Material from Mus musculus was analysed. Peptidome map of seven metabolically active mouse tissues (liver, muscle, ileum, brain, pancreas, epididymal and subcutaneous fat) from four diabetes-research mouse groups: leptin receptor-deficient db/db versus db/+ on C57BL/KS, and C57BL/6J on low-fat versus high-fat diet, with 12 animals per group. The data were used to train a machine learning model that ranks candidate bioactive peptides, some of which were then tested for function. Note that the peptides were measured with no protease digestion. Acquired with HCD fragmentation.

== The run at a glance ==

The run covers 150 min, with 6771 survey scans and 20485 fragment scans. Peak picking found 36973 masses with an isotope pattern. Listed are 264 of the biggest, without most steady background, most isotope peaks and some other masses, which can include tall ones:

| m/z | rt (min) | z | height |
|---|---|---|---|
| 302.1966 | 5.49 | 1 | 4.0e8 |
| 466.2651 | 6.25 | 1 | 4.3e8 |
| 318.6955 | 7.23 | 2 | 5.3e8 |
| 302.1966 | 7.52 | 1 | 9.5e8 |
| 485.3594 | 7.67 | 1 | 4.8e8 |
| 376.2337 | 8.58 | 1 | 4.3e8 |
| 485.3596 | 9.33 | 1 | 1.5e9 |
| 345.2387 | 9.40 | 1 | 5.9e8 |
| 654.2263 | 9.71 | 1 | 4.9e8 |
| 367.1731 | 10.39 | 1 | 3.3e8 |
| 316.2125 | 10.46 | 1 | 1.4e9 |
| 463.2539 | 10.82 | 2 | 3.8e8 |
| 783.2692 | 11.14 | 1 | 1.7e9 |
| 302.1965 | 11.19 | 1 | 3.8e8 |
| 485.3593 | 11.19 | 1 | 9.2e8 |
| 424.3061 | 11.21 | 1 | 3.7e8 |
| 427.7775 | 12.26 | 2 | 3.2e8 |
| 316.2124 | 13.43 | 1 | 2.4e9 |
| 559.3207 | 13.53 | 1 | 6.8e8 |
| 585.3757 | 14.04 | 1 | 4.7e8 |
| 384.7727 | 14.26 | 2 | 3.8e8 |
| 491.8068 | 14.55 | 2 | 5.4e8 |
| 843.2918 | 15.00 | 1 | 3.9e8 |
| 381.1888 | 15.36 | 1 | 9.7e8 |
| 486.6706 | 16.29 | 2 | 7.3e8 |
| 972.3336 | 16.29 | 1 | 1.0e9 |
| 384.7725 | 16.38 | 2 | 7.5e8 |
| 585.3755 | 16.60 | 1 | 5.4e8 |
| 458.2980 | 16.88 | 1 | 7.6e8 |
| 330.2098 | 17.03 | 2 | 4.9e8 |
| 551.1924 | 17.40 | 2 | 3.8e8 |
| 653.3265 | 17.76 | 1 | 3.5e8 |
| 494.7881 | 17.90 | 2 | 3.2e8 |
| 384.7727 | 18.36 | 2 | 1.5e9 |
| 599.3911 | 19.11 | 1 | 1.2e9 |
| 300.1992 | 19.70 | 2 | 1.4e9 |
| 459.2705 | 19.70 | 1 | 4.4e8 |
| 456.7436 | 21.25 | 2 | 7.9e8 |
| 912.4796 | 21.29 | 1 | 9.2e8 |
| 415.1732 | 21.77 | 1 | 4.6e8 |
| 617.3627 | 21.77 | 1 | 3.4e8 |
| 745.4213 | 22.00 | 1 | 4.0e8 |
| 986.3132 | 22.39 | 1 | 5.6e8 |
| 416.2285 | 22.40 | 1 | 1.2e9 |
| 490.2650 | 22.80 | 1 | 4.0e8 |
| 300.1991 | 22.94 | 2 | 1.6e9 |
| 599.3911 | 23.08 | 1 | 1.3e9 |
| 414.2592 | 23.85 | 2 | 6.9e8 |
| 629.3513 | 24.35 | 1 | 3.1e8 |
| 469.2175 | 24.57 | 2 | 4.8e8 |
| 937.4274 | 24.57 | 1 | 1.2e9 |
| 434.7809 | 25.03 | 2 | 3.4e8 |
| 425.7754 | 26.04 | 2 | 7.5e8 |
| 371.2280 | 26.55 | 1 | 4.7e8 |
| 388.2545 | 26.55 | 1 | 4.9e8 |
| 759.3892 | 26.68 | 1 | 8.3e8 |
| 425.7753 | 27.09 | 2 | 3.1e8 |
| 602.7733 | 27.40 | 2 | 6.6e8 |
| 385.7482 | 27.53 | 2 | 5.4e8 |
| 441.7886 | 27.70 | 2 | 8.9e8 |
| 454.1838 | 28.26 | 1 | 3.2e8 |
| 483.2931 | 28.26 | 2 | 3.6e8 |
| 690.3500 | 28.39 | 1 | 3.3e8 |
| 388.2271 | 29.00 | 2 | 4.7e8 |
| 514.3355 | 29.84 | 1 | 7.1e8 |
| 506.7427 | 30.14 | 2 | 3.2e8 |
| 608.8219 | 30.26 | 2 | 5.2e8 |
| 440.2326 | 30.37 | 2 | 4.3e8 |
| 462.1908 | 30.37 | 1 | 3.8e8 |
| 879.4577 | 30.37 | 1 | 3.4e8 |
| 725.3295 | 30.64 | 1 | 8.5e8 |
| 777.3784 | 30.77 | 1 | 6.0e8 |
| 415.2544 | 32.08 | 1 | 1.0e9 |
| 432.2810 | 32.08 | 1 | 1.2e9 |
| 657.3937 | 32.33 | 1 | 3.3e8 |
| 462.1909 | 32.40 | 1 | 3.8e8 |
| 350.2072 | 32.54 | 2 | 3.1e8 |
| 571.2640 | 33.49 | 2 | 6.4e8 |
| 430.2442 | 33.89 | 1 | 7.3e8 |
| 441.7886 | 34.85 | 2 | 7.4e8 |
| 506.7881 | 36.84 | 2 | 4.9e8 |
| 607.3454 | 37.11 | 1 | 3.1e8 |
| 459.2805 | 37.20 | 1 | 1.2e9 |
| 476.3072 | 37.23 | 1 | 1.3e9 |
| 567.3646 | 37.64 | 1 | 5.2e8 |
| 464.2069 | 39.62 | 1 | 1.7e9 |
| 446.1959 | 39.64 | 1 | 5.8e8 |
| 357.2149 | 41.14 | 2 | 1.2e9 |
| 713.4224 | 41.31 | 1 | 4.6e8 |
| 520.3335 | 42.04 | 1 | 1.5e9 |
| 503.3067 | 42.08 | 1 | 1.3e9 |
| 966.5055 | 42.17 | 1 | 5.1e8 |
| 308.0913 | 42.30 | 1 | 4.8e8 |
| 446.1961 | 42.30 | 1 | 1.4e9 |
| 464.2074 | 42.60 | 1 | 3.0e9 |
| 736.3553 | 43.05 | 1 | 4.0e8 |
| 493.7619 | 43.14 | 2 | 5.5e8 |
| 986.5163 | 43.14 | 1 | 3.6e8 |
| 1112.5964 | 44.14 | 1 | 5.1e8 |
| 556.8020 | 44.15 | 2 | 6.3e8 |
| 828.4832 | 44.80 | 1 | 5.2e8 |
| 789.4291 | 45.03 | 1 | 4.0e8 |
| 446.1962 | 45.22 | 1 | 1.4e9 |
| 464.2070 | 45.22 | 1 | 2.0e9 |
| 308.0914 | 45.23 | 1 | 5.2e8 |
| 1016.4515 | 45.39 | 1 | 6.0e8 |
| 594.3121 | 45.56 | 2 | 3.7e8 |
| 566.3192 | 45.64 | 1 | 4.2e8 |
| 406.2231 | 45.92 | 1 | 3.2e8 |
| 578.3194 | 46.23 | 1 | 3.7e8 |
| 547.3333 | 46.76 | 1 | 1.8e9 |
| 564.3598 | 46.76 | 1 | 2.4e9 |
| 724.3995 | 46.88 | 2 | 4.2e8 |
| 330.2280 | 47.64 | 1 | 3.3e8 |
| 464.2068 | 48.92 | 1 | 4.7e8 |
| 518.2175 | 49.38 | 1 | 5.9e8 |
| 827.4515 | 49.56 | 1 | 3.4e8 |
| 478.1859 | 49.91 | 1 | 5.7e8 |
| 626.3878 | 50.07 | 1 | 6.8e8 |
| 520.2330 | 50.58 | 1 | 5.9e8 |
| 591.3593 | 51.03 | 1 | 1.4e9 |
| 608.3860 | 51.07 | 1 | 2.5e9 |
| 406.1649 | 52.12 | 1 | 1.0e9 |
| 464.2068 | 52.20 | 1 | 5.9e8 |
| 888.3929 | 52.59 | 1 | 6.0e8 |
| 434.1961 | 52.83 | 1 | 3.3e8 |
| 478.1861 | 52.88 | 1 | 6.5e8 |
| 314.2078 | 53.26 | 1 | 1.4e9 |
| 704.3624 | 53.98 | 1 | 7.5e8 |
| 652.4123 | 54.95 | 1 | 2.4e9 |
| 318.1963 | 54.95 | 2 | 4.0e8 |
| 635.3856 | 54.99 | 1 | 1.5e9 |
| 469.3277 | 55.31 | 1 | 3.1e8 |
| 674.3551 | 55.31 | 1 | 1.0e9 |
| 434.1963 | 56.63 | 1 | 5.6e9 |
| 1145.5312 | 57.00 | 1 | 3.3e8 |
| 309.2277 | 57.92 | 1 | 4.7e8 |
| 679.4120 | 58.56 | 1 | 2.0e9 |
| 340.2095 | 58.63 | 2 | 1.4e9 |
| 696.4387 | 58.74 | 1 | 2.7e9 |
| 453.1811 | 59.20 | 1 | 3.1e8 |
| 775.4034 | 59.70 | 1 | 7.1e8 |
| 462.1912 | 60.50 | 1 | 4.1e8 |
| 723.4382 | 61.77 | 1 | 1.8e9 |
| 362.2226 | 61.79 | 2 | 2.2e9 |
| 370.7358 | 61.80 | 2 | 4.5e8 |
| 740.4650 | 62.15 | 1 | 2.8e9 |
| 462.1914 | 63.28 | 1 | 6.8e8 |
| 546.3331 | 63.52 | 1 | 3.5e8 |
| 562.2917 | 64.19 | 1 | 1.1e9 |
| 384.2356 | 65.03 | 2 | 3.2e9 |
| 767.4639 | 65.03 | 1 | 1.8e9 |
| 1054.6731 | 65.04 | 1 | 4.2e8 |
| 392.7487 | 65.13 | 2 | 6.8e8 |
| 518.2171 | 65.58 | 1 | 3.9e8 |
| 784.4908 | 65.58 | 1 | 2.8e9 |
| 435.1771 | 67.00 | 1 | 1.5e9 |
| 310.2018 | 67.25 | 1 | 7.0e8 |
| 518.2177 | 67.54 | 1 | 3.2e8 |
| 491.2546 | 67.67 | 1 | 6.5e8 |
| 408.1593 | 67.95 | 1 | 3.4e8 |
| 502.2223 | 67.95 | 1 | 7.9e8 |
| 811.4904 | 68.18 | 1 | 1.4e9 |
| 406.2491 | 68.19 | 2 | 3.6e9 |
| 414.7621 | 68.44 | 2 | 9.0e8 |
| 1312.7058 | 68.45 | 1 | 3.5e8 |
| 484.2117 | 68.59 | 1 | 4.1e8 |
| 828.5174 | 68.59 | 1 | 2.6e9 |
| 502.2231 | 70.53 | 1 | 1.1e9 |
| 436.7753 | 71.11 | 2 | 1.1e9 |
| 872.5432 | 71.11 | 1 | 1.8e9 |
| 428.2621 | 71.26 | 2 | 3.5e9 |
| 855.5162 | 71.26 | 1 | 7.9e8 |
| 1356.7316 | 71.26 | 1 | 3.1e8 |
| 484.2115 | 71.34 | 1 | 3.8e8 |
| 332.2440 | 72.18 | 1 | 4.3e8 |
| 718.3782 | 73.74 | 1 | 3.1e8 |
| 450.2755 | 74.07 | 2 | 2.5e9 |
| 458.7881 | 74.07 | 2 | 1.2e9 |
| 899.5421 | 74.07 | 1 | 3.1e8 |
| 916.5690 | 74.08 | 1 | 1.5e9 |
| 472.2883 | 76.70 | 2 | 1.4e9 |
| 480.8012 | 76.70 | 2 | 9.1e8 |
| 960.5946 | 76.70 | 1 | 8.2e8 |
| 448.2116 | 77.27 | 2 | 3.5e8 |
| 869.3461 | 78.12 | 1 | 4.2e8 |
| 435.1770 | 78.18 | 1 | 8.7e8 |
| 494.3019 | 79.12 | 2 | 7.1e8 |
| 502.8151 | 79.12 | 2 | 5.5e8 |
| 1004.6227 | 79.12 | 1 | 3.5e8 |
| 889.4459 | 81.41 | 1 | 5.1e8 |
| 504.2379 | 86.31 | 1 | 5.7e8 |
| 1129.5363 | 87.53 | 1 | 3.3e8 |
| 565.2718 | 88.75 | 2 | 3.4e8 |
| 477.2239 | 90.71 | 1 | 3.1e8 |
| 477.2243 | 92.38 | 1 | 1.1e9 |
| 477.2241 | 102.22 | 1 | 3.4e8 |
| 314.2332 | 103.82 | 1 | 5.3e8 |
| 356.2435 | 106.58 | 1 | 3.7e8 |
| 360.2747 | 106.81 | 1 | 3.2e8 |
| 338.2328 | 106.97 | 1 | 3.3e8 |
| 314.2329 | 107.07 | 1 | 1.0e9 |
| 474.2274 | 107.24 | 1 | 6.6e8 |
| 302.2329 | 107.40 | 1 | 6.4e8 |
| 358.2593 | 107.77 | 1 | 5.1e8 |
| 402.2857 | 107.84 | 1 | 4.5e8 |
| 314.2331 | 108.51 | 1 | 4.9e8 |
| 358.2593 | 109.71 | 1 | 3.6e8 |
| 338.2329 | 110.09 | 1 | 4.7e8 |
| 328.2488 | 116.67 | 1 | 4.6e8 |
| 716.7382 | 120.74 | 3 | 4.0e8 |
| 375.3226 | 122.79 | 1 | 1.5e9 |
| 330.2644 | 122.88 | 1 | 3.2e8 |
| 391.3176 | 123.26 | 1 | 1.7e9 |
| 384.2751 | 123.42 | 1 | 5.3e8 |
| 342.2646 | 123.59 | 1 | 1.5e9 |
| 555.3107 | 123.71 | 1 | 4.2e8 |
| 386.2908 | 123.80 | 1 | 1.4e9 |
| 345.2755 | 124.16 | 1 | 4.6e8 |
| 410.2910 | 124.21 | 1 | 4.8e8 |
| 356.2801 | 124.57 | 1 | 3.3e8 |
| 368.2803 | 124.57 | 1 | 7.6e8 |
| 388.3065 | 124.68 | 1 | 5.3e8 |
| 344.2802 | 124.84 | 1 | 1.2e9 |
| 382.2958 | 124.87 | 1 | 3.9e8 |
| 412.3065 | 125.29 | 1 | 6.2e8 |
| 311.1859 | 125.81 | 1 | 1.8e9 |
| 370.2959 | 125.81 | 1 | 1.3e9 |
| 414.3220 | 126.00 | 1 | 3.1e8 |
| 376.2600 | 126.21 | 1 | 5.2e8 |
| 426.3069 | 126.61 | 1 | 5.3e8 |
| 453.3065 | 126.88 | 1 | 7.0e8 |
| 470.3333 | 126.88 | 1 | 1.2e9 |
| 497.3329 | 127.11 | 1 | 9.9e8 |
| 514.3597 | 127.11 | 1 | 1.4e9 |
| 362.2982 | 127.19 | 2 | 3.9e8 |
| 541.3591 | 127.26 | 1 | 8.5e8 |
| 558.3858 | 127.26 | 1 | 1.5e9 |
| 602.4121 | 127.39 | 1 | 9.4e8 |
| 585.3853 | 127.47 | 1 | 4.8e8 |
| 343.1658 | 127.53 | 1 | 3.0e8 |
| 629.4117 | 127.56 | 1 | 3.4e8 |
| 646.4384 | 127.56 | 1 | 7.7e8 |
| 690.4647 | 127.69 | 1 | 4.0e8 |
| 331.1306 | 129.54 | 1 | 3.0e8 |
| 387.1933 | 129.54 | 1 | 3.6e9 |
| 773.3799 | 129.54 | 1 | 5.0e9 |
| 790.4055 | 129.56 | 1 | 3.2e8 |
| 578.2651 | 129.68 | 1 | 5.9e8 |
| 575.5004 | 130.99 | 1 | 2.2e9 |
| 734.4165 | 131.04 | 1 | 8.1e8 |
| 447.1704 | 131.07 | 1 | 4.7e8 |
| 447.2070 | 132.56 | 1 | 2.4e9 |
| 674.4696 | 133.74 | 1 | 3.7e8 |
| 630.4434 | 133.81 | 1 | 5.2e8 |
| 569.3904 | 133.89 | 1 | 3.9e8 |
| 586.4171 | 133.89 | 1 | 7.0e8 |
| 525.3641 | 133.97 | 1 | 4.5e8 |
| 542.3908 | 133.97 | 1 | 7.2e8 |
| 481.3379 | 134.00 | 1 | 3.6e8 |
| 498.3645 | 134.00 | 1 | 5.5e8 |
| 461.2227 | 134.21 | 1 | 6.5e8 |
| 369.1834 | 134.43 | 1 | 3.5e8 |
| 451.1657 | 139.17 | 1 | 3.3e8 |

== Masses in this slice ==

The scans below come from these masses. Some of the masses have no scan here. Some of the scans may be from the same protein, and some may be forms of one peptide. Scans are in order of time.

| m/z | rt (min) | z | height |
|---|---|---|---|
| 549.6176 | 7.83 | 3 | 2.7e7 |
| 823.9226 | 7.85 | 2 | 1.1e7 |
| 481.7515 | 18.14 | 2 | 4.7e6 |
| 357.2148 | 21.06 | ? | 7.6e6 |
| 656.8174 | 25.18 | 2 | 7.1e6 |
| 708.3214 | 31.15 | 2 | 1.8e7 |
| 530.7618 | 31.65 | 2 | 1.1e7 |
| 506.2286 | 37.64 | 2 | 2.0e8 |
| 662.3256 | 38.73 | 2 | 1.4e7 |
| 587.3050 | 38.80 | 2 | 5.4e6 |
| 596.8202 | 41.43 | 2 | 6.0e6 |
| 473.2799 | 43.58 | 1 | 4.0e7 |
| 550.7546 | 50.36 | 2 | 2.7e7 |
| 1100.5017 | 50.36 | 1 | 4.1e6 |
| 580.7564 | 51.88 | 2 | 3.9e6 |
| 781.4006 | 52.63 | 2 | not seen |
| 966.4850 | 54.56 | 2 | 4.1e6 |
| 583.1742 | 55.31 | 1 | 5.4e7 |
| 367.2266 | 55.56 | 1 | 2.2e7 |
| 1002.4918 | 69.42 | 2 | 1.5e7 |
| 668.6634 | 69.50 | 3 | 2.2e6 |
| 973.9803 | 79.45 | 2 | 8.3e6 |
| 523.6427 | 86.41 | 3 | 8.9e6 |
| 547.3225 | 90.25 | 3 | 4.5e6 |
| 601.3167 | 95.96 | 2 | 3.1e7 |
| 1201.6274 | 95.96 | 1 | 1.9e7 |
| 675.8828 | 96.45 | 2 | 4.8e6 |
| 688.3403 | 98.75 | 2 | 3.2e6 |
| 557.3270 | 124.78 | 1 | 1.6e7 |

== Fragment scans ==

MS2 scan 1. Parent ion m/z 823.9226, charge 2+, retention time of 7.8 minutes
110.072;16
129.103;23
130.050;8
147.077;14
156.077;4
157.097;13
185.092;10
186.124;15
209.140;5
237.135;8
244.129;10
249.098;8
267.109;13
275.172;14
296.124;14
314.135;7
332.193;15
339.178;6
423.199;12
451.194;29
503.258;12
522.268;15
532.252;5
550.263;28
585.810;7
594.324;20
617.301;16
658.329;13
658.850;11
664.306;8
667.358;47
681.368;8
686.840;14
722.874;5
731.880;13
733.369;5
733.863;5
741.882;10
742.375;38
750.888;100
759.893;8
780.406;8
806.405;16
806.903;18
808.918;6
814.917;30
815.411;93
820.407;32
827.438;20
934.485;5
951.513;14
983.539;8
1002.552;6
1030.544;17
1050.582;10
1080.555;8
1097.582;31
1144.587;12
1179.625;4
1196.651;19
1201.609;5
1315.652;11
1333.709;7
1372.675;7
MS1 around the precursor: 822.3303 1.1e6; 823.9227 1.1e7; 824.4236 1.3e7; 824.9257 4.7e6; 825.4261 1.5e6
Peak assignments: 147.077: y1 +Q, 275.172: y2 +K, 332.193: y3 +G, 503.258: y5 +GN, 617.301: y6 +N, 827.438: y8 +PI, 983.539: y9 +R, 1097.582: y10 +N, 1196.651: y11 +V, 1333.709: y12 +H, 667.358: y12 2+, 731.880: y13 2+ +E, 780.406: y14 2+ +P, 185.092: b2 +SP, 314.135: b3 +E, 451.194: b4 +H, 550.263: b5 +V, 664.306: b6 +N, 820.407: b7 +R, 1030.544: b9 +PI, 1144.587: b10 +N, 1201.609: b11 +G, 1315.652: b12 +N, 658.329: b12 2+, 1372.675: b13 +G, 686.840: b13 2+, 750.888: b14 2+ +K, 130.050: y1-NH3, 1080.555: y10-NH3, 1179.625: y11-NH3, 658.850: y12-NH3 2+, 722.874: y13-H2O 2+, 296.124: b3-H2O, 532.252: b5-H2O, 741.882: b14-H2O 2+, 742.375: b14-NH3 2+, 157.097: a2, 423.199: a4, 522.268: a5, 1002.552: a9, 814.917: parent-H2O 2+, 815.411: parent-NH3 2+, 186.124: internal-GK, 209.140: internal-HV-CO, 237.135: internal-HV, 249.098: internal-EH-H2O, 267.109: internal-EH, 733.369: internal-PEHVNR, 110.072: imm. H
Peptide: SPEHVNRPINGNGKQ - near certain

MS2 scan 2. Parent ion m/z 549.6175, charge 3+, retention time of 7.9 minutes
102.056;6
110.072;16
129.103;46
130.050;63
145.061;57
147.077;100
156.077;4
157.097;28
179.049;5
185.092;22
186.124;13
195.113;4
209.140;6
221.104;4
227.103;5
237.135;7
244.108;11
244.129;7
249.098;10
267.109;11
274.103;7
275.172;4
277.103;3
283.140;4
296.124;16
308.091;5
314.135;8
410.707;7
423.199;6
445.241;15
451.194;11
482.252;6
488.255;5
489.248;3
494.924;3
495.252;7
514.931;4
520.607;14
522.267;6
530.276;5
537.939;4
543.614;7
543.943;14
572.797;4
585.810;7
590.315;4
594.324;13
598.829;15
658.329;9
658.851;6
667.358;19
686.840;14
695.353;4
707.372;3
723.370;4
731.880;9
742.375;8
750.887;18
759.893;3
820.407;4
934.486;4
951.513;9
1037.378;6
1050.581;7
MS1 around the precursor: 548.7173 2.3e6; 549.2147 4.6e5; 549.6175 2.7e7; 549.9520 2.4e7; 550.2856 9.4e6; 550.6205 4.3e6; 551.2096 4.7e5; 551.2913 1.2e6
Same neutral mass as scan 1, at another charge and at about the same time. Shared peaks include that scan's b7, b12 2+, b13 2+, b14 2+, y1, y2, y12 2+ and y13 2+.
Peak assignments: 147.077: y1 +Q, 275.172: y2 +K, 598.829: y11 2+, 667.358: y12 2+ +H, 445.241: y12 3+, 731.880: y13 2+ +E, 488.255: y13 3+, 520.607: y14 3+ +P, 185.092: b2 +SP, 314.135: b3 +E, 451.194: b4 +H, 820.407: b7 +VNR, 410.707: b7 2+, 572.797: b10 2+ +PIN, 658.329: b12 2+ +GN, 686.840: b13 2+ +G, 750.887: b14 2+ +K, 130.050: y1-NH3, 590.315: y11-NH3 2+, 658.851: y12-NH3 2+, 723.370: y13-NH3 2+, 296.124: b3-H2O, 742.375: b14-NH3 2+, 157.097: a2, 423.199: a4, 543.614: parent-H2O 3+, 543.943: parent-NH3 3+, 186.124: internal-GK, 209.140: internal-HV-CO, 227.103: internal-PE, 237.135: internal-HV, 249.098: internal-EH-H2O, 267.109: internal-EH, 102.056: imm. E, 110.072: imm. H
Peptide: SPEHVNRPINGNGKQ - near certain

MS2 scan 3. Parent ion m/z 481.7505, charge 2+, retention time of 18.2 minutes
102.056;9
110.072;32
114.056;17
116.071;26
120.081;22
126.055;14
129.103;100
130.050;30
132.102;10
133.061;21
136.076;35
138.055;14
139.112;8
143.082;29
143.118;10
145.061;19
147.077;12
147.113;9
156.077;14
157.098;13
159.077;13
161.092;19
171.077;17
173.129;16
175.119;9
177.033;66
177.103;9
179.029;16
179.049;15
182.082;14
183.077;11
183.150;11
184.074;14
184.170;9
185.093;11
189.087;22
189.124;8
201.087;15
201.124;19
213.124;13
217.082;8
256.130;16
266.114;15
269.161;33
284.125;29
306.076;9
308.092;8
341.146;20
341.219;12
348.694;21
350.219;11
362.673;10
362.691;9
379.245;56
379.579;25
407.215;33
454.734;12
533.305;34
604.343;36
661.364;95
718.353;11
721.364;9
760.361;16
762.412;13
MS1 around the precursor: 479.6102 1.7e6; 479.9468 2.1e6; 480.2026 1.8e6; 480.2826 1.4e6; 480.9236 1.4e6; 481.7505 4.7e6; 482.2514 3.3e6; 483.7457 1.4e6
Peak assignments: 533.305: y5, 604.343: y6 +A, 661.364: y7 +G, 762.412: y8 +T, 114.056: b1 +[Acetyl]-A, 201.087: b2 +S, 760.361: b8, 183.077: b2-H2O, 284.125: b3-H2O, 341.146: b4-H2O
Peptide: [Acetyl]-ASTGASRSLA - near certain

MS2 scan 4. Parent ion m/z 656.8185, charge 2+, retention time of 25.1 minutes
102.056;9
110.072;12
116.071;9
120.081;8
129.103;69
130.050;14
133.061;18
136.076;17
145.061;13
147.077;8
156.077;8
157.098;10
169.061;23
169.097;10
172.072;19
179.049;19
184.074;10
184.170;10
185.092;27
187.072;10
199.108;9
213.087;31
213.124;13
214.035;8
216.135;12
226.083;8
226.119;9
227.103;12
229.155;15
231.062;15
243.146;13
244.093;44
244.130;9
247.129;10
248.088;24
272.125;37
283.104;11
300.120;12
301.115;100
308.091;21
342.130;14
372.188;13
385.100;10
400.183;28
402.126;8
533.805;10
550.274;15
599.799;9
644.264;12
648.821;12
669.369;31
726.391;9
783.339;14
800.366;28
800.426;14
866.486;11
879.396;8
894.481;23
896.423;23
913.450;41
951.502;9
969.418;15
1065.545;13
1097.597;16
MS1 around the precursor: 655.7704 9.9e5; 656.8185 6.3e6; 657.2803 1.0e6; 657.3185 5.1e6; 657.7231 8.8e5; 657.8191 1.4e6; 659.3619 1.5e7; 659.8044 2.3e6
Peak assignments: 248.088: y2 +ND, 644.264: y7, 800.366: y8 +R, 913.450: y9 +I, 130.050: b1 +[Acetyl]-S, 187.072: b2 +G, 244.093: b3 +G, 301.115: b4 +G, 400.183: b5 +V, 669.369: b7 +IR, 726.391: b8 +G, 894.481: b10 +PA, 951.502: b11 +G, 1065.545: b12 +N, 231.062: y2-NH3, 402.126: y4-NH3, 783.339: y8-NH3, 896.423: y9-NH3, 169.061: b2-H2O, 226.083: b3-H2O, 283.104: b4-H2O, 102.056: a1, 372.188: a5, 866.486: a10, 129.103: internal-GV-CO, 157.098: internal-GV, 169.097: internal-PA, 172.072: internal-GN, 226.119: internal-GPA
Peptide: [Acetyl]-SGGGVIRGPAGNND - near certain

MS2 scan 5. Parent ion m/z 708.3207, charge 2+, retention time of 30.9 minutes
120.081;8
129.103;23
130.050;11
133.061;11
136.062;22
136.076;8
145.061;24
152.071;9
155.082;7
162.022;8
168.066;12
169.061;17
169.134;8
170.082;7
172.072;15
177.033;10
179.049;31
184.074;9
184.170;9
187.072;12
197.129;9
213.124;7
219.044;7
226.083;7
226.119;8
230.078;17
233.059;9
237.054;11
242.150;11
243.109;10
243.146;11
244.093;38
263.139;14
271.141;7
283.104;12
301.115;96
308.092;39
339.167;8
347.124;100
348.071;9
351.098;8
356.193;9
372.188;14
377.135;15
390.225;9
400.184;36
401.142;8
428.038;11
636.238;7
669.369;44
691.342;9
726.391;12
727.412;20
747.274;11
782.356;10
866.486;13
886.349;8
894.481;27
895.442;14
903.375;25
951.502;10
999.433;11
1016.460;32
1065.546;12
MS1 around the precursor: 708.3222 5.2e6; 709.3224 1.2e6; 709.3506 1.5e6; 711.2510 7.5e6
Relative to scan 4, this peptide measures about 103.00 Da heavier. Recurring here: that scan's b3, b4, b5, b7, b8, b10, b11 and b12. Shifted by that mass: that scan's y2 to 351.098 (y3 here), y7 to 747.274 (y8 here), y8 to 903.375 (y9 here), y9 to 1016.460 (y10 here).
Peak assignments: 237.054: y2 +DC, 351.098: y3 +N, 747.274: y8, 903.375: y9 +R, 1016.460: y10 +I, 130.050: b1 +[Acetyl]-S, 187.072: b2 +G, 244.093: b3 +G, 301.115: b4 +G, 400.184: b5 +V, 669.369: b7 +IR, 726.391: b8 +G, 894.481: b10 +PA, 951.502: b11 +G, 1065.546: b12 +N, 219.044: y2-H2O, 886.349: y9-NH3, 999.433: y10-NH3, 169.061: b2-H2O, 226.083: b3-H2O, 283.104: b4-H2O, 372.188: a5, 866.486: a10, 155.082: internal-GP, 172.072: internal-GN, 226.119: internal-GPA, 230.078: internal-ND, 243.109: internal-AGN, 271.141: internal-GGGV, 401.142: internal-GNND
Peptide: [Acetyl]-SGGGVIRGPAGNNDC - near certain

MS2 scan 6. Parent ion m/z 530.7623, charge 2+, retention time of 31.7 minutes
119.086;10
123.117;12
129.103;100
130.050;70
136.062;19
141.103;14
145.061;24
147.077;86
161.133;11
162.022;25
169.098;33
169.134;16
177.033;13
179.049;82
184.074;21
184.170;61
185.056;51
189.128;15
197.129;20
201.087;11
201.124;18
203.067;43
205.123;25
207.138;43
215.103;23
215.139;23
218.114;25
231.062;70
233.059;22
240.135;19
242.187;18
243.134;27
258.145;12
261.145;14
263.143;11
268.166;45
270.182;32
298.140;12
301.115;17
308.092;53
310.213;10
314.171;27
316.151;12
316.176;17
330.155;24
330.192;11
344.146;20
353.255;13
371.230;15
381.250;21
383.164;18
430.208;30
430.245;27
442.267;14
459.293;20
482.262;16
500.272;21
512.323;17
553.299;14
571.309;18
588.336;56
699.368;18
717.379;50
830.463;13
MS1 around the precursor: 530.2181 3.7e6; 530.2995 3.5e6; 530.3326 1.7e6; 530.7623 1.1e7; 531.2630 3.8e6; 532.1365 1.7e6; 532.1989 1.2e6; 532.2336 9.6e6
Peak assignments: 147.077: y1 +Q, 218.114: y2 +A, 459.293: y4 +KL, 588.336: y5 +E, 717.379: y6 +E, 830.463: y7 +L, 231.062: b2 +DD, 344.146: b3 +L, 130.050: y1-NH3, 201.087: y2-NH3, 314.171: y3-NH3, 442.267: y4-NH3, 571.309: y5-NH3, 699.368: y6-H2O, 203.067: a2, 316.151: a3, 371.230: internal-EKL, 500.272: internal-LEEK
Peptide: DDLEEKLAQ - near certain

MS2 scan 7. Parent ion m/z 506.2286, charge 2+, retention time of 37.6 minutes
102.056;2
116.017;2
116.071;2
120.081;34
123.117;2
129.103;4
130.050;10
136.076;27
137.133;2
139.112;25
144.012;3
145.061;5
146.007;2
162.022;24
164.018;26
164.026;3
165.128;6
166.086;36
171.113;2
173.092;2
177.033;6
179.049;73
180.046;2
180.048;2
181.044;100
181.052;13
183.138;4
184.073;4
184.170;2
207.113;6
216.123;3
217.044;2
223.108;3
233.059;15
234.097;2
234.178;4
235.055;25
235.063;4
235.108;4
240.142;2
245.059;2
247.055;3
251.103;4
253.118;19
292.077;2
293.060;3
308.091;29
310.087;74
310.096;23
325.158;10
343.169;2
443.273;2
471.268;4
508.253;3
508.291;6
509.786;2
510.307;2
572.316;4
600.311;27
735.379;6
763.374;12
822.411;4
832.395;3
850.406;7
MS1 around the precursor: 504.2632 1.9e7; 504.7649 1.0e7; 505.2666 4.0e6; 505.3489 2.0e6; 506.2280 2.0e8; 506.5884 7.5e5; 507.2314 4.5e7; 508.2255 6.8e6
Peak assignments: no ion series assigned
Peptide: unidentified

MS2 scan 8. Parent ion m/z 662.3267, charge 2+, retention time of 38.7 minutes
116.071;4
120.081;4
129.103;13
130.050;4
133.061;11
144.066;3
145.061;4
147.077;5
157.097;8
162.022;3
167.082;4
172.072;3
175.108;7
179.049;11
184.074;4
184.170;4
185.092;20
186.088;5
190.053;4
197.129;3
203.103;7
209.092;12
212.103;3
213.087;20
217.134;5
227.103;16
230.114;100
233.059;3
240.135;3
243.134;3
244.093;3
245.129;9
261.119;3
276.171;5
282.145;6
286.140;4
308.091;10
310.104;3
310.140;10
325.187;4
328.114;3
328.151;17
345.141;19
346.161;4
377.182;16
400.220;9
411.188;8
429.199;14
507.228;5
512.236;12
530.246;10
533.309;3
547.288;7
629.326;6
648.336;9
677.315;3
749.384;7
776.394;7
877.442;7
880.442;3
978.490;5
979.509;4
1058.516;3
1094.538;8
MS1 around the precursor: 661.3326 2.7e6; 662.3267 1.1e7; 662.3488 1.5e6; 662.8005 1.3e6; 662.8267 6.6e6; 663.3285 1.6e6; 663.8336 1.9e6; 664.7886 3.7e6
Peak assignments: 133.061: y1 +N, 230.114: y2 +P, 345.141: y3 +D, 629.326: y6 +KGV, 776.394: y7 +F, 877.442: y8 +T, 978.490: y9 +T, 144.066: b1 +[Acetyl]-T, 346.161: b3 +TT, 880.442: b8, 979.509: b9 +V, 1094.538: b10 +D, 212.103: y2-H2O, 213.087: y2-NH3, 328.114: y3-NH3, 227.103: b2-H2O, 328.151: b3-H2O, 429.199: b4-H2O, 530.246: b5-H2O, 677.315: b6-H2O, 116.071: a1, 129.103: internal-GV-CO, 157.097: internal-GV, 175.108: internal-TT-CO, 185.092: internal-TT-H2O, 203.103: internal-TT, 276.171: internal-FK, 400.220: internal-KGVD, 120.081: imm. F
Peptide: [Acetyl]-TTTTTFKGVDPN - near certain

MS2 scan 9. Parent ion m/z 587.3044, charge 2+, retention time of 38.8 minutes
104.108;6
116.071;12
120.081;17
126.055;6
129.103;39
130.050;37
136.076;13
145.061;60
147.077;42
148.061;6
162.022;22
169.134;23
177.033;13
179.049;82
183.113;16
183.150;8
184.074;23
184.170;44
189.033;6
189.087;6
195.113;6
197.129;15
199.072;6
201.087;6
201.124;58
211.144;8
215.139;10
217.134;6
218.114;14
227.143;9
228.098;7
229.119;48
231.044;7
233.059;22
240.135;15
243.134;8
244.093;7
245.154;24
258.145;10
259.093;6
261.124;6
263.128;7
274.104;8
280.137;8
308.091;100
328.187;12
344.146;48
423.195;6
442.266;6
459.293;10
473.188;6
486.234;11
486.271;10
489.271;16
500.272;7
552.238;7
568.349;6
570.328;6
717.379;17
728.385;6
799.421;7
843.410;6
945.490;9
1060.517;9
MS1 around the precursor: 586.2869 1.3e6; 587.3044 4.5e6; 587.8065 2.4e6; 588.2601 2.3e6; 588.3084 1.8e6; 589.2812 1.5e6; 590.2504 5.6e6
Compared with scan 6, this peptide measures about 113.08 Da heavier. Shared peaks include that scan's y1, y2, y4 and y6. Shifted by that mass: scan 6's b2 to 344.146 (b3 here).
Peak assignments: 147.077: y1 +Q, 218.114: y2 +A, 459.293: y4 +KL, 717.379: y6 +EE, 945.490: y8 +DL, 1060.517: y9 +D, 229.119: b2 +ID, 344.146: b3 +D, 843.410: b7, 130.050: y1-NH3, 201.087: y2-NH3, 442.266: y4-NH3, 570.328: y5-H2O, 201.124: a2, 473.188: internal-DDLE, 500.272: internal-LEEK
Peptide: IDDLEEKLAQ - near certain

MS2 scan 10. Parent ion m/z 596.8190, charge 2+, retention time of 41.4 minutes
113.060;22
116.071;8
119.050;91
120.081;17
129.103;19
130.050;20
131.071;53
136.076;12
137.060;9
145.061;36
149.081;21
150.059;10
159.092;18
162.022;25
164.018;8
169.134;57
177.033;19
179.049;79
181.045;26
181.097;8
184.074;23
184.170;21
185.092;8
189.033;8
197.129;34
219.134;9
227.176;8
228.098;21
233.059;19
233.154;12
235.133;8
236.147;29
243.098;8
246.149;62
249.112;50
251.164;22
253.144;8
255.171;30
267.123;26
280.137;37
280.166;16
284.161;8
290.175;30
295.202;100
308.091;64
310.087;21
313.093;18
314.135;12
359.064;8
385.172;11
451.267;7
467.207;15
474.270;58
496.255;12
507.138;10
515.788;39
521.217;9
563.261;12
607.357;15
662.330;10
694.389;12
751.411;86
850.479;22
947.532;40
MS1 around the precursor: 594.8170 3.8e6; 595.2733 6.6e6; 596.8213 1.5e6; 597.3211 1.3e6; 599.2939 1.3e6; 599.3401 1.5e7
Peak assignments: 451.267: y3 +YRL, 607.357: y5 +GV, 694.389: y6 +S, 751.411: y7 +G, 850.479: y8 +V, 947.532: y9 +P, 474.270: y9 2+, 145.061: b2 +GS, 515.788: y10-H2O 2+, 228.098: b3-H2O, 136.076: imm. Y
Peptide: GSTPVGSGVYRL - near certain

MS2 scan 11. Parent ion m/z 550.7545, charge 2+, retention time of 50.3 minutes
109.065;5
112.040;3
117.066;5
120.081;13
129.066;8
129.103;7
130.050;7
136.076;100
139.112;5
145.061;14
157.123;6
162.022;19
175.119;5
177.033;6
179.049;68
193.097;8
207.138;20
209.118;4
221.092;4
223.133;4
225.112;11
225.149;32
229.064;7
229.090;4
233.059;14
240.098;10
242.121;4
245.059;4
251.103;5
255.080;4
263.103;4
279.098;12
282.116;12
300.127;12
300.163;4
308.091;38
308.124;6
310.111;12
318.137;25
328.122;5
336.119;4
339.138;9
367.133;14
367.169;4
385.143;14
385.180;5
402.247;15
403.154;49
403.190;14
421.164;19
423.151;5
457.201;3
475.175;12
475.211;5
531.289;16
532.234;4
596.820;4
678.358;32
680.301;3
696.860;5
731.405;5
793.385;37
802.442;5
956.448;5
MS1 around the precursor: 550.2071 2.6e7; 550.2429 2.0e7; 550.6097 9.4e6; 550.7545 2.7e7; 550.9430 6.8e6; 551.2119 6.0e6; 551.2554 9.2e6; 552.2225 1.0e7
Peak assignments: 402.247: y3 +NRL, 531.289: y4 +E, 678.358: y5 +F, 793.385: y6 +D, 956.448: y7 +Y, 145.061: b2 +SG, 308.124: b3 +Y, 423.151: b4 +D, 117.066: a2, 336.119: internal-GYD, 120.081: imm. F, 136.076: imm. Y
Peptide: SGYDFENRL - near certain

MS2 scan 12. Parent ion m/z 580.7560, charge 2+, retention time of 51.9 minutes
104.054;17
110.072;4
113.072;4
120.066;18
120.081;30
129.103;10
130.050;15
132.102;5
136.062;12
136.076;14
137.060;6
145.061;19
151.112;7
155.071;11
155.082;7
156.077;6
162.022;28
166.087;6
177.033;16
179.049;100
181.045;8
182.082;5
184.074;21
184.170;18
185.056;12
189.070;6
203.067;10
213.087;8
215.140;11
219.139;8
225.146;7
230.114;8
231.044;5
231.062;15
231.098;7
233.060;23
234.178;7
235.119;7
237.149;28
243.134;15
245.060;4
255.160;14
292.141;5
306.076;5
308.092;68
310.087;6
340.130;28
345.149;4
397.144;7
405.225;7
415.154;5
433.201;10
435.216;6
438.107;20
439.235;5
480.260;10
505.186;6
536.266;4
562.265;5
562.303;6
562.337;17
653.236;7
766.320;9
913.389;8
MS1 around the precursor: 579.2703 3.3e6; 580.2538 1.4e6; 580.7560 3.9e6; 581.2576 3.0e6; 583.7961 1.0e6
Peak assignments: 120.066: y1 +T, 231.062: b2 +DD, 653.236: b6, 766.320: b7 +I, 913.389: b8 +F, 230.114: y2-H2O, 231.098: y2-NH3, 203.067: a2, 104.054: imm. M, 110.072: imm. H, 120.081: imm. F
Peptide: DDMGPHIFQT - near certain

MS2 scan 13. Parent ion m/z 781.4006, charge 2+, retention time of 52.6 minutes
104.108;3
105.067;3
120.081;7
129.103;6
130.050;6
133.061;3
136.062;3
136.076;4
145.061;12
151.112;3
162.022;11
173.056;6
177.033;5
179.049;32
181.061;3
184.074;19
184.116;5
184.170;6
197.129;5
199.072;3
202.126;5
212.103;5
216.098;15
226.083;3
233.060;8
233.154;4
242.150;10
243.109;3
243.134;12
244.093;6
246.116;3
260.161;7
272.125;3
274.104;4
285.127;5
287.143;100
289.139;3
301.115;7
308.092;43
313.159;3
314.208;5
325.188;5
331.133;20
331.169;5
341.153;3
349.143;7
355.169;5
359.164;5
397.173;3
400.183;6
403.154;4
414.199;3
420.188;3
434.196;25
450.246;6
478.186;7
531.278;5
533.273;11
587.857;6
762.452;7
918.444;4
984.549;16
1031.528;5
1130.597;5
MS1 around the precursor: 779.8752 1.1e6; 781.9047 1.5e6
Peak assignments: 260.161: y2 +QI, 531.278: y5 +VGD, 216.098: b2 +SQ, 918.444: b9, 1031.528: b10 +I, 1130.597: b11 +V, 242.150: y2-H2O, 243.134: y2-NH3, 414.199: y4-H2O, 199.072: b2-NH3, 120.081: imm. F
Peptide: SQNQGGKAFIVGDQI - very likely

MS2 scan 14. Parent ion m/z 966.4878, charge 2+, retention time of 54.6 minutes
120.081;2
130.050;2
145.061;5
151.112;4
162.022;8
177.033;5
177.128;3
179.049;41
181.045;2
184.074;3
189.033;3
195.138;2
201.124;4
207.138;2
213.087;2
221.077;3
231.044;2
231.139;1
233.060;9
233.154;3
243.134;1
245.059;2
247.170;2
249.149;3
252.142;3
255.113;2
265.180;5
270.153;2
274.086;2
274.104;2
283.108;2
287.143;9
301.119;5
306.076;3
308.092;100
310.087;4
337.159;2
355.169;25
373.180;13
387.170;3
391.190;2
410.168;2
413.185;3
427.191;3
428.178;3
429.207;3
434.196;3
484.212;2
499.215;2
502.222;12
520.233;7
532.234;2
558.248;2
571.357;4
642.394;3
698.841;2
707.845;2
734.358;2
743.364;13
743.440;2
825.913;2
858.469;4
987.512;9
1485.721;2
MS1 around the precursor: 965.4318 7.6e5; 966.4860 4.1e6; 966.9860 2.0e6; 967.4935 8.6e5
Peak assignments: 221.077: y2 +SD, 571.357: b5, 642.394: b6 +A, 743.440: b7 +T, 858.469: b8 +D, 987.512: b9 +E, 707.845: b13 2+, 1485.721: b14 +A, 743.364: b14 2+, 698.841: b13-H2O 2+, 734.358: b14-H2O 2+
Peptide: RVTTIATDEPDSQALISD - very likely

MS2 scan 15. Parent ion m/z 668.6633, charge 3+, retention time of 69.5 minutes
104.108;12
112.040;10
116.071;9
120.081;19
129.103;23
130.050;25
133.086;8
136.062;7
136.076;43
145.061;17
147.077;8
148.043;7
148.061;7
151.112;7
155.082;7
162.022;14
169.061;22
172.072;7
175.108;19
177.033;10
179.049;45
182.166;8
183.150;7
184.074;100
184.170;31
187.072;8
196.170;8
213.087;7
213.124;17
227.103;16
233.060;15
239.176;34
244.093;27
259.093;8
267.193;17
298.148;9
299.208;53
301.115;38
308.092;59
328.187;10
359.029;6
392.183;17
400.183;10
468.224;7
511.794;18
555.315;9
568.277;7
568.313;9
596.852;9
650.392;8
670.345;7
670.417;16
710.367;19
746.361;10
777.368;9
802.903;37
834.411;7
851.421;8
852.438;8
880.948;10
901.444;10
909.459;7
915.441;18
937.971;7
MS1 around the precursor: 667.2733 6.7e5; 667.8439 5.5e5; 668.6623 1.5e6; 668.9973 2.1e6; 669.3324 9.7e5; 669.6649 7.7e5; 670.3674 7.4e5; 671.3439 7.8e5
Against scan 5, the neutral mass is about 588.34 Da heavier. The peaks in common include that scan's b1, b2, b3, b4 and b5.
Peak assignments: 175.108: y2 +VG, 710.367: y6, 746.361: y14 2+, 802.903: y15 2+ +I, 852.438: y16 2+ +V, 880.948: y17 2+ +G, 909.459: y18 2+ +G, 937.971: y19 2+ +G, 130.050: b1 +[Acetyl]-S, 187.072: b2 +G, 244.093: b3 +G, 301.115: b4 +G, 400.183: b5 +V, 777.368: b16 2+, 915.441: b18 2+ +IY, 169.061: b2-H2O, 172.072: internal-GGG, 136.076: imm. Y
Peptide: [Acetyl]-SGGGVIRGPAGNNDCRIYVG - very likely

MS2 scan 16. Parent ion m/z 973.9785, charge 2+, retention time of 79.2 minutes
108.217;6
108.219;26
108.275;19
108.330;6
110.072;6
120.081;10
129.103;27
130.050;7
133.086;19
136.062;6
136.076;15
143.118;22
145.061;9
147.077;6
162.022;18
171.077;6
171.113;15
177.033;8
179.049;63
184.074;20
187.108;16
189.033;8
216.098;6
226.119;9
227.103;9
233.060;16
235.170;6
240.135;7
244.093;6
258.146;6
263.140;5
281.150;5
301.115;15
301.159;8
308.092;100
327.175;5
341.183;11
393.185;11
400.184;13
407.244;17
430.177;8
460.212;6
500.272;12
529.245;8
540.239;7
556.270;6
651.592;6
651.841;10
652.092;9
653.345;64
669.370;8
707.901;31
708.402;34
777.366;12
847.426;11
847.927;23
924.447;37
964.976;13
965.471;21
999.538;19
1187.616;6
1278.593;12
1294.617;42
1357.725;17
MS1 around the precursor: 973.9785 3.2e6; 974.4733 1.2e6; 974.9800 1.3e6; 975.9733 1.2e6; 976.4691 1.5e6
Compared with scan 15, the neutral mass is about 57.03 Da lighter. Recurring here: that scan's b1, b3, b4, b5 and b16 2+. Shifted by that mass: that scan's y6 to 653.345 (y5 here).
Peak assignments: 281.150: y2 +YV, 653.345: y5 +CRI, 1278.593: y12, 130.050: b1 +[Acetyl]-S, 244.093: b3 +GG, 301.115: b4 +G, 400.184: b5 +V, 669.370: b7 +IR, 1294.617: b14, 777.366: b16 2+ +CR, 263.140: y2-H2O, 216.098: a3, 964.976: parent-H2O 2+, 965.471: parent-NH3 2+, 226.119: internal-GPA, 136.076: imm. Y
Peptide: [Acetyl]-SGGGVIRGPAGNNDCRIYV - very likely

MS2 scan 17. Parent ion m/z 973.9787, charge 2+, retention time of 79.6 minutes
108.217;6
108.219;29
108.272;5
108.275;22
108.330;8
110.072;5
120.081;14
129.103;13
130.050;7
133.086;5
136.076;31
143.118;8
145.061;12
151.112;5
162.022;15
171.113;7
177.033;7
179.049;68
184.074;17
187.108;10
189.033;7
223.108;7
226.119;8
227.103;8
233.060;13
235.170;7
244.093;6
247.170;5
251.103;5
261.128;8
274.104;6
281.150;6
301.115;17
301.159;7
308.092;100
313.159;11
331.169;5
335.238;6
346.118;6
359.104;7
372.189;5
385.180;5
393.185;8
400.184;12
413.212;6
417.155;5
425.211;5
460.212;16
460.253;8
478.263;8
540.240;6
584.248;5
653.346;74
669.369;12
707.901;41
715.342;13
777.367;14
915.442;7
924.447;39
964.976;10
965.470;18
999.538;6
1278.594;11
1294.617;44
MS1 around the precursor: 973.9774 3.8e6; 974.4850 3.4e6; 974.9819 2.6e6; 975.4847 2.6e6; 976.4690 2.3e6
Same precursor as scan 16 and at about the same time. The peaks in common include that scan's b4, b5, b7, b14, b16 2+, y2, y5 and y12.
Peak assignments: 281.150: y2 +YV, 653.346: y5 +CRI, 1278.594: y12, 130.050: b1 +[Acetyl]-S, 244.093: b3 +GG, 301.115: b4 +G, 400.184: b5 +V, 669.369: b7 +IR, 1294.617: b14, 777.367: b16 2+ +CR, 915.442: b18 2+ +IY, 372.189: a5, 964.976: parent-H2O 2+, 965.470: parent-NH3 2+, 226.119: internal-GPA, 136.076: imm. Y
Peptide: [Acetyl]-SGGGVIRGPAGNNDCRIYV - near certain

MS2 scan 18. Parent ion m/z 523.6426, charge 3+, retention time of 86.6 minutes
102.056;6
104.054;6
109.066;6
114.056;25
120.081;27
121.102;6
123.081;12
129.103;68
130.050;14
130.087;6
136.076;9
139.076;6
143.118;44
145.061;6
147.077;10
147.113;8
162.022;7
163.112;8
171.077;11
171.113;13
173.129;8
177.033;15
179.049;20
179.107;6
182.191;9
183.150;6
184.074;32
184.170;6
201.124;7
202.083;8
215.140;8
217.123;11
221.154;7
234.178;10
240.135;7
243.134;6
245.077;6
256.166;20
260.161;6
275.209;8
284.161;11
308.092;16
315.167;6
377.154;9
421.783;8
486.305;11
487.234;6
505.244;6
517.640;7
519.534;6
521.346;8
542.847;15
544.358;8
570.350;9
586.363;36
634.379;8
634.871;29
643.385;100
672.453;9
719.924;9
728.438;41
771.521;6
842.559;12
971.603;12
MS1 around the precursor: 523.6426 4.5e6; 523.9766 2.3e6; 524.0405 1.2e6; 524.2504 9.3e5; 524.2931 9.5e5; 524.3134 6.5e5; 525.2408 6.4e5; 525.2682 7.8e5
Peak assignments: 147.077: y1 +Q, 260.161: y2 +I, 544.358: y4 +RK, 672.453: y5 +K, 771.521: y6 +V, 842.559: y7 +A, 421.783: y7 2+, 971.603: y8 +E, 486.305: y8 2+, 542.847: y9 2+ +L, 586.363: y10 2+ +S, 643.385: y11 2+ +N, 728.438: y13 2+ +GL, 114.056: b1 +[Acetyl]-A, 171.077: b2 +G, 284.161: b3 +L, 130.050: y1-NH3, 243.134: y2-NH3, 634.379: y11-H2O 2+, 634.871: y11-NH3 2+, 719.924: y13-NH3 2+, 256.166: a3, 517.640: parent-H2O 3+, 143.118: internal-GL-CO, 171.113: internal-GL, 173.129: internal-SL-CO, 184.074: internal-NS-H2O, 201.124: internal-SL, 202.083: internal-NS, 315.167: internal-LNS, 102.056: imm. E
Peptide: [Acetyl]-AGLNSLEAVKRKIQ - near certain

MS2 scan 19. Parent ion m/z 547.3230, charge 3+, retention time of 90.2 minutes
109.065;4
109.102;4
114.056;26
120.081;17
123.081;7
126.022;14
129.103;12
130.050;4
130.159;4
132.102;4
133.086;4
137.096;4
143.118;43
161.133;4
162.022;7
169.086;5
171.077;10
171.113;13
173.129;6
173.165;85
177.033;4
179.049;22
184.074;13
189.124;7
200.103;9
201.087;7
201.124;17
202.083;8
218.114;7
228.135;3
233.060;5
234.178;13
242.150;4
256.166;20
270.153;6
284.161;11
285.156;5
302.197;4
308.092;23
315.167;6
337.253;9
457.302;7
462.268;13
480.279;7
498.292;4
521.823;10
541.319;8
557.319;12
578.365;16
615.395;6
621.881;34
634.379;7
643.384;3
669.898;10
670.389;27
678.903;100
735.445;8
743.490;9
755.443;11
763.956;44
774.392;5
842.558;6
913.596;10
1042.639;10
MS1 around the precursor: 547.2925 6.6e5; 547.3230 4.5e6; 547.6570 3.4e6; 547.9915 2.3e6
Against scan 18, the neutral mass is about 71.04 Da heavier. Shared peaks include scan 18's b1, b2 and b3. Shifted by that mass: scan 18's y1 to 218.114 (y2 here), y4 to 615.395 (y5 here), y5 to 743.490 (y6 here), y6 to 842.558 (y7 here), y7 to 913.596 (y8 here).
Peak assignments: 218.114: y2 +QA, 615.395: y5 +RKI, 743.490: y6 +K, 842.558: y7 +V, 913.596: y8 +A, 457.302: y8 2+, 1042.639: y9 +E, 521.823: y9 2+, 578.365: y10 2+ +L, 621.881: y11 2+ +S, 678.903: y12 2+ +N, 735.445: y13 2+ +L, 763.956: y14 2+ +G, 114.056: b1 +[Acetyl]-A, 171.077: b2 +G, 284.161: b3 +L, 200.103: y2-H2O, 201.087: y2-NH3, 669.898: y12-H2O 2+, 670.389: y12-NH3 2+, 755.443: y14-NH3 2+, 256.166: a3, 541.319: parent-H2O 3+, 143.118: internal-GL-CO, 171.113: internal-GL, 173.129: internal-SL-CO, 184.074: internal-NS-H2O, 201.124: internal-SL, 202.083: internal-NS, 228.135: internal-LN, 242.150: internal-IQ, 285.156: internal-GLN, 315.167: internal-LNS
Peptide: [Acetyl]-AGLNSLEAVKRKIQA - near certain

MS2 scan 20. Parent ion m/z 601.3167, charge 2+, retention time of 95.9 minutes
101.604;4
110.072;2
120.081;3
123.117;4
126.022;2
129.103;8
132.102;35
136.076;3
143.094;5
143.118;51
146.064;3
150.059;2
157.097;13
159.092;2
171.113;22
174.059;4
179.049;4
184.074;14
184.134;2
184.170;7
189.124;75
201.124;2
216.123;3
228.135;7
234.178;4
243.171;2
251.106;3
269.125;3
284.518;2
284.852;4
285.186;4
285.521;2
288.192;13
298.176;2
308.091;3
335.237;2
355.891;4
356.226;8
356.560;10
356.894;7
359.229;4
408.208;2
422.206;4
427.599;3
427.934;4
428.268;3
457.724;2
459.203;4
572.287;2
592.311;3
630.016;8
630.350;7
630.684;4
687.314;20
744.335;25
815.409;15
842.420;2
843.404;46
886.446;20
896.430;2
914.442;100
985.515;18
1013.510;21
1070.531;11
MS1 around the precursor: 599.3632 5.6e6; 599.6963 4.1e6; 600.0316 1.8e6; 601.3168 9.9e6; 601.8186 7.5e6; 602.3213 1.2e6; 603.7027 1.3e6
Peak assignments: 132.102: y1 +L, 189.124: y2 +G, 288.192: y3 +V, 359.229: y4 +A, 630.350: y7 +DGV, 174.059: b1 +[Acetyl]-M, 459.203: b3 +ER, 572.287: b4 +I, 687.314: b5 +D, 744.335: b6 +G, 843.404: b7 +V, 422.206: b7 2+, 914.442: b8 +A, 457.724: b8 2+, 1013.510: b9 +V, 1070.531: b10 +G, 171.113: y2-H2O, 896.430: b8-H2O, 146.064: a1, 815.409: a7, 886.446: a8, 985.515: a9, 592.311: parent-H2O 2+, 129.103: internal-GV-CO, 157.097: internal-GV, 228.135: internal-GVA
Peptide: [Acetyl]-MERIDGVAVGL - near certain

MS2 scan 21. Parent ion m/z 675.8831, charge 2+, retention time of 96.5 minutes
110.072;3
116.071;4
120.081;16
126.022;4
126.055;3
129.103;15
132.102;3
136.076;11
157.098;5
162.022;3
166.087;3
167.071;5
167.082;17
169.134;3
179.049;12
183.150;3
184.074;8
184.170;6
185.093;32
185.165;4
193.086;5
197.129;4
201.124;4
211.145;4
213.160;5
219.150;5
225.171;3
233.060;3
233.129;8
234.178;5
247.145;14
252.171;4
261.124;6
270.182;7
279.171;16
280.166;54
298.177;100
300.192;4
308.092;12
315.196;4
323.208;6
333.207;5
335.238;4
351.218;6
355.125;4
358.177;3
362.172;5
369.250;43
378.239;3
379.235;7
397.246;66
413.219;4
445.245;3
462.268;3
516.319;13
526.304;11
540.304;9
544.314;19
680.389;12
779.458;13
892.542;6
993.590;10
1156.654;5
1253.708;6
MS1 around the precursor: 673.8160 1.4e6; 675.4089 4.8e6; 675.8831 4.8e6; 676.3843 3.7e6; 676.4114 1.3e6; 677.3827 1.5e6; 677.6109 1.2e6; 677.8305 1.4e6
Peak assignments: 680.389: y5, 779.458: y6 +V, 892.542: y7 +I, 993.590: y8 +T, 1156.654: y9 +Y, 1253.708: y10 +P, 358.177: b3 +PPY, 120.081: imm. F, 136.076: imm. Y
Peptide: PPYTIVYFPVR-[Amidated] - very likely

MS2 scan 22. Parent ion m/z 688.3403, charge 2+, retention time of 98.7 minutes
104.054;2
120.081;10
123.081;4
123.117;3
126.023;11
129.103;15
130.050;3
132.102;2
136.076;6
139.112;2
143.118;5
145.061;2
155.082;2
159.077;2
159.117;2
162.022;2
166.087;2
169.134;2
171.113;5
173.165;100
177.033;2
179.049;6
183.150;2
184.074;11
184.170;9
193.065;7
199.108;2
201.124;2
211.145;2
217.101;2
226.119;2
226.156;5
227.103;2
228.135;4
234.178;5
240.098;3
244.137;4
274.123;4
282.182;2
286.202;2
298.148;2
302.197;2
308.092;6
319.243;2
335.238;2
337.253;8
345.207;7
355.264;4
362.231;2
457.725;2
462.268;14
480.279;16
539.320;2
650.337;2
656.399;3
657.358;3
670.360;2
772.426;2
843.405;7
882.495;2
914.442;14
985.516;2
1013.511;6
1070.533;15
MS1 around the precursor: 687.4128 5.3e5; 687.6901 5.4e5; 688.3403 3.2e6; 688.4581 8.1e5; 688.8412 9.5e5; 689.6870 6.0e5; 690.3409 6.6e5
Relative to scan 20, this peptide measures about 174.05 Da heavier. Recurring here: scan 20's b7, b8, b8 2+, b9 and b10.
Peak assignments: 193.065: y2 +CA, 843.405: b7, 914.442: b8 +A, 457.725: b8 2+, 1013.511: b9 +V, 1070.533: b10 +G, 985.516: a9, 104.054: imm. M
Peptide: [Acetyl]-MERIDGVAVGLCA - very likely

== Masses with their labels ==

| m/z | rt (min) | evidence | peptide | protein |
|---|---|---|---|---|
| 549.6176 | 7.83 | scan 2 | SPEHVNRPINGNGKQ | Gstp1 (or a close relative) |
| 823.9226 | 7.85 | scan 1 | SPEHVNRPINGNGKQ | Gstp1 (or a close relative) |
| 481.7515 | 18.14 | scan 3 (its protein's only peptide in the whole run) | [Acetyl]-ASTGASRSLA | Dpm1 (rests on one peptide) |
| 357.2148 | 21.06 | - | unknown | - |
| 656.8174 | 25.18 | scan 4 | [Acetyl]-SGGGVIRGPAGNND | Srsf1 |
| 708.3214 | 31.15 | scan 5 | [Acetyl]-SGGGVIRGPAGNNDC | Srsf1 |
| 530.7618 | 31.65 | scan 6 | DDLEEKLAQ | Tpm4 |
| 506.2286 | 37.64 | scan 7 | unknown | - |
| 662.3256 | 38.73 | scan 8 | [Acetyl]-TTTTTFKGVDPN | Jpt1 |
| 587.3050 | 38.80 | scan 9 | IDDLEEKLAQ | Tpm4 |
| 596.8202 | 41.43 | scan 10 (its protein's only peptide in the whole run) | GSTPVGSGVYRL | Sf1 (rests on one peptide) |
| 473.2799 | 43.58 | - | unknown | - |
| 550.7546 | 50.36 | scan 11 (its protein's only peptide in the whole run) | SGYDFENRL | Ttc39c (rests on one peptide) |
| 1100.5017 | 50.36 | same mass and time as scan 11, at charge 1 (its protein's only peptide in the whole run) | SGYDFENRL | Ttc39c (rests on one peptide) |
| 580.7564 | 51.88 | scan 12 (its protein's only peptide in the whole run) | DDMGPHIFQT | Psma1 (rests on one peptide) |
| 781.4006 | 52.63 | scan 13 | SQNQGGKAFIVGDQI | Gstp1 (or a close relative) |
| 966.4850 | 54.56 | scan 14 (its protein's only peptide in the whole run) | RVTTIATDEPDSQALISD | Vsig4 (rests on one peptide) |
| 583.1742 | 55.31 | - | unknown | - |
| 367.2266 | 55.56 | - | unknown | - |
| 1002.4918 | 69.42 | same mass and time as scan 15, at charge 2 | [Acetyl]-SGGGVIRGPAGNNDCRIYVG | Srsf1 |
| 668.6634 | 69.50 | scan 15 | [Acetyl]-SGGGVIRGPAGNNDCRIYVG | Srsf1 |
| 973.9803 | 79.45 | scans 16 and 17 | [Acetyl]-SGGGVIRGPAGNNDCRIYV | Srsf1 |
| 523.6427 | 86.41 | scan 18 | [Acetyl]-AGLNSLEAVKRKIQ | Tpm4 |
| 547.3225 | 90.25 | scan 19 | [Acetyl]-AGLNSLEAVKRKIQA | Tpm4 |
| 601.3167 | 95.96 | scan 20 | [Acetyl]-MERIDGVAVGL | Nudt14 |
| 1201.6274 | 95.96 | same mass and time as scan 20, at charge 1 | [Acetyl]-MERIDGVAVGL | Nudt14 |
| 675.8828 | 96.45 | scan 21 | PPYTIVYFPVR-[Amidated] | Gstp1 |
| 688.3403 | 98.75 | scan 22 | [Acetyl]-MERIDGVAVGLCA | Nudt14 |
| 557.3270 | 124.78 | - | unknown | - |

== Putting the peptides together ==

- Scans 1, 2, 13 and 21: 3 peptides of Glutathione S-transferase P 1 (Gstp1, P19157). These scans cover residues 2-12, 135-149 and 196-210 of its 210 residues. 2 of the peptides could also come from a close relative.
- Scans 4, 5, 15, 16 and 17: 4 peptides of Serine/arginine-rich splicing factor 1 (Srsf1, Q6PDM2). These scans cover residues 2-21 of its 248 residues.
- Scans 6, 9, 18 and 19: 4 peptides of Tropomyosin alpha-4 chain (Tpm4, Q6IRU2). These scans cover residues 2-16 and 217-226 of its 248 residues.
- Scans 20 and 22: 2 peptides of Uridine diphosphate glucose pyrophosphatase NUDT14 (Nudt14, Q9D142). These scans cover residues 1-13 of its 222 residues.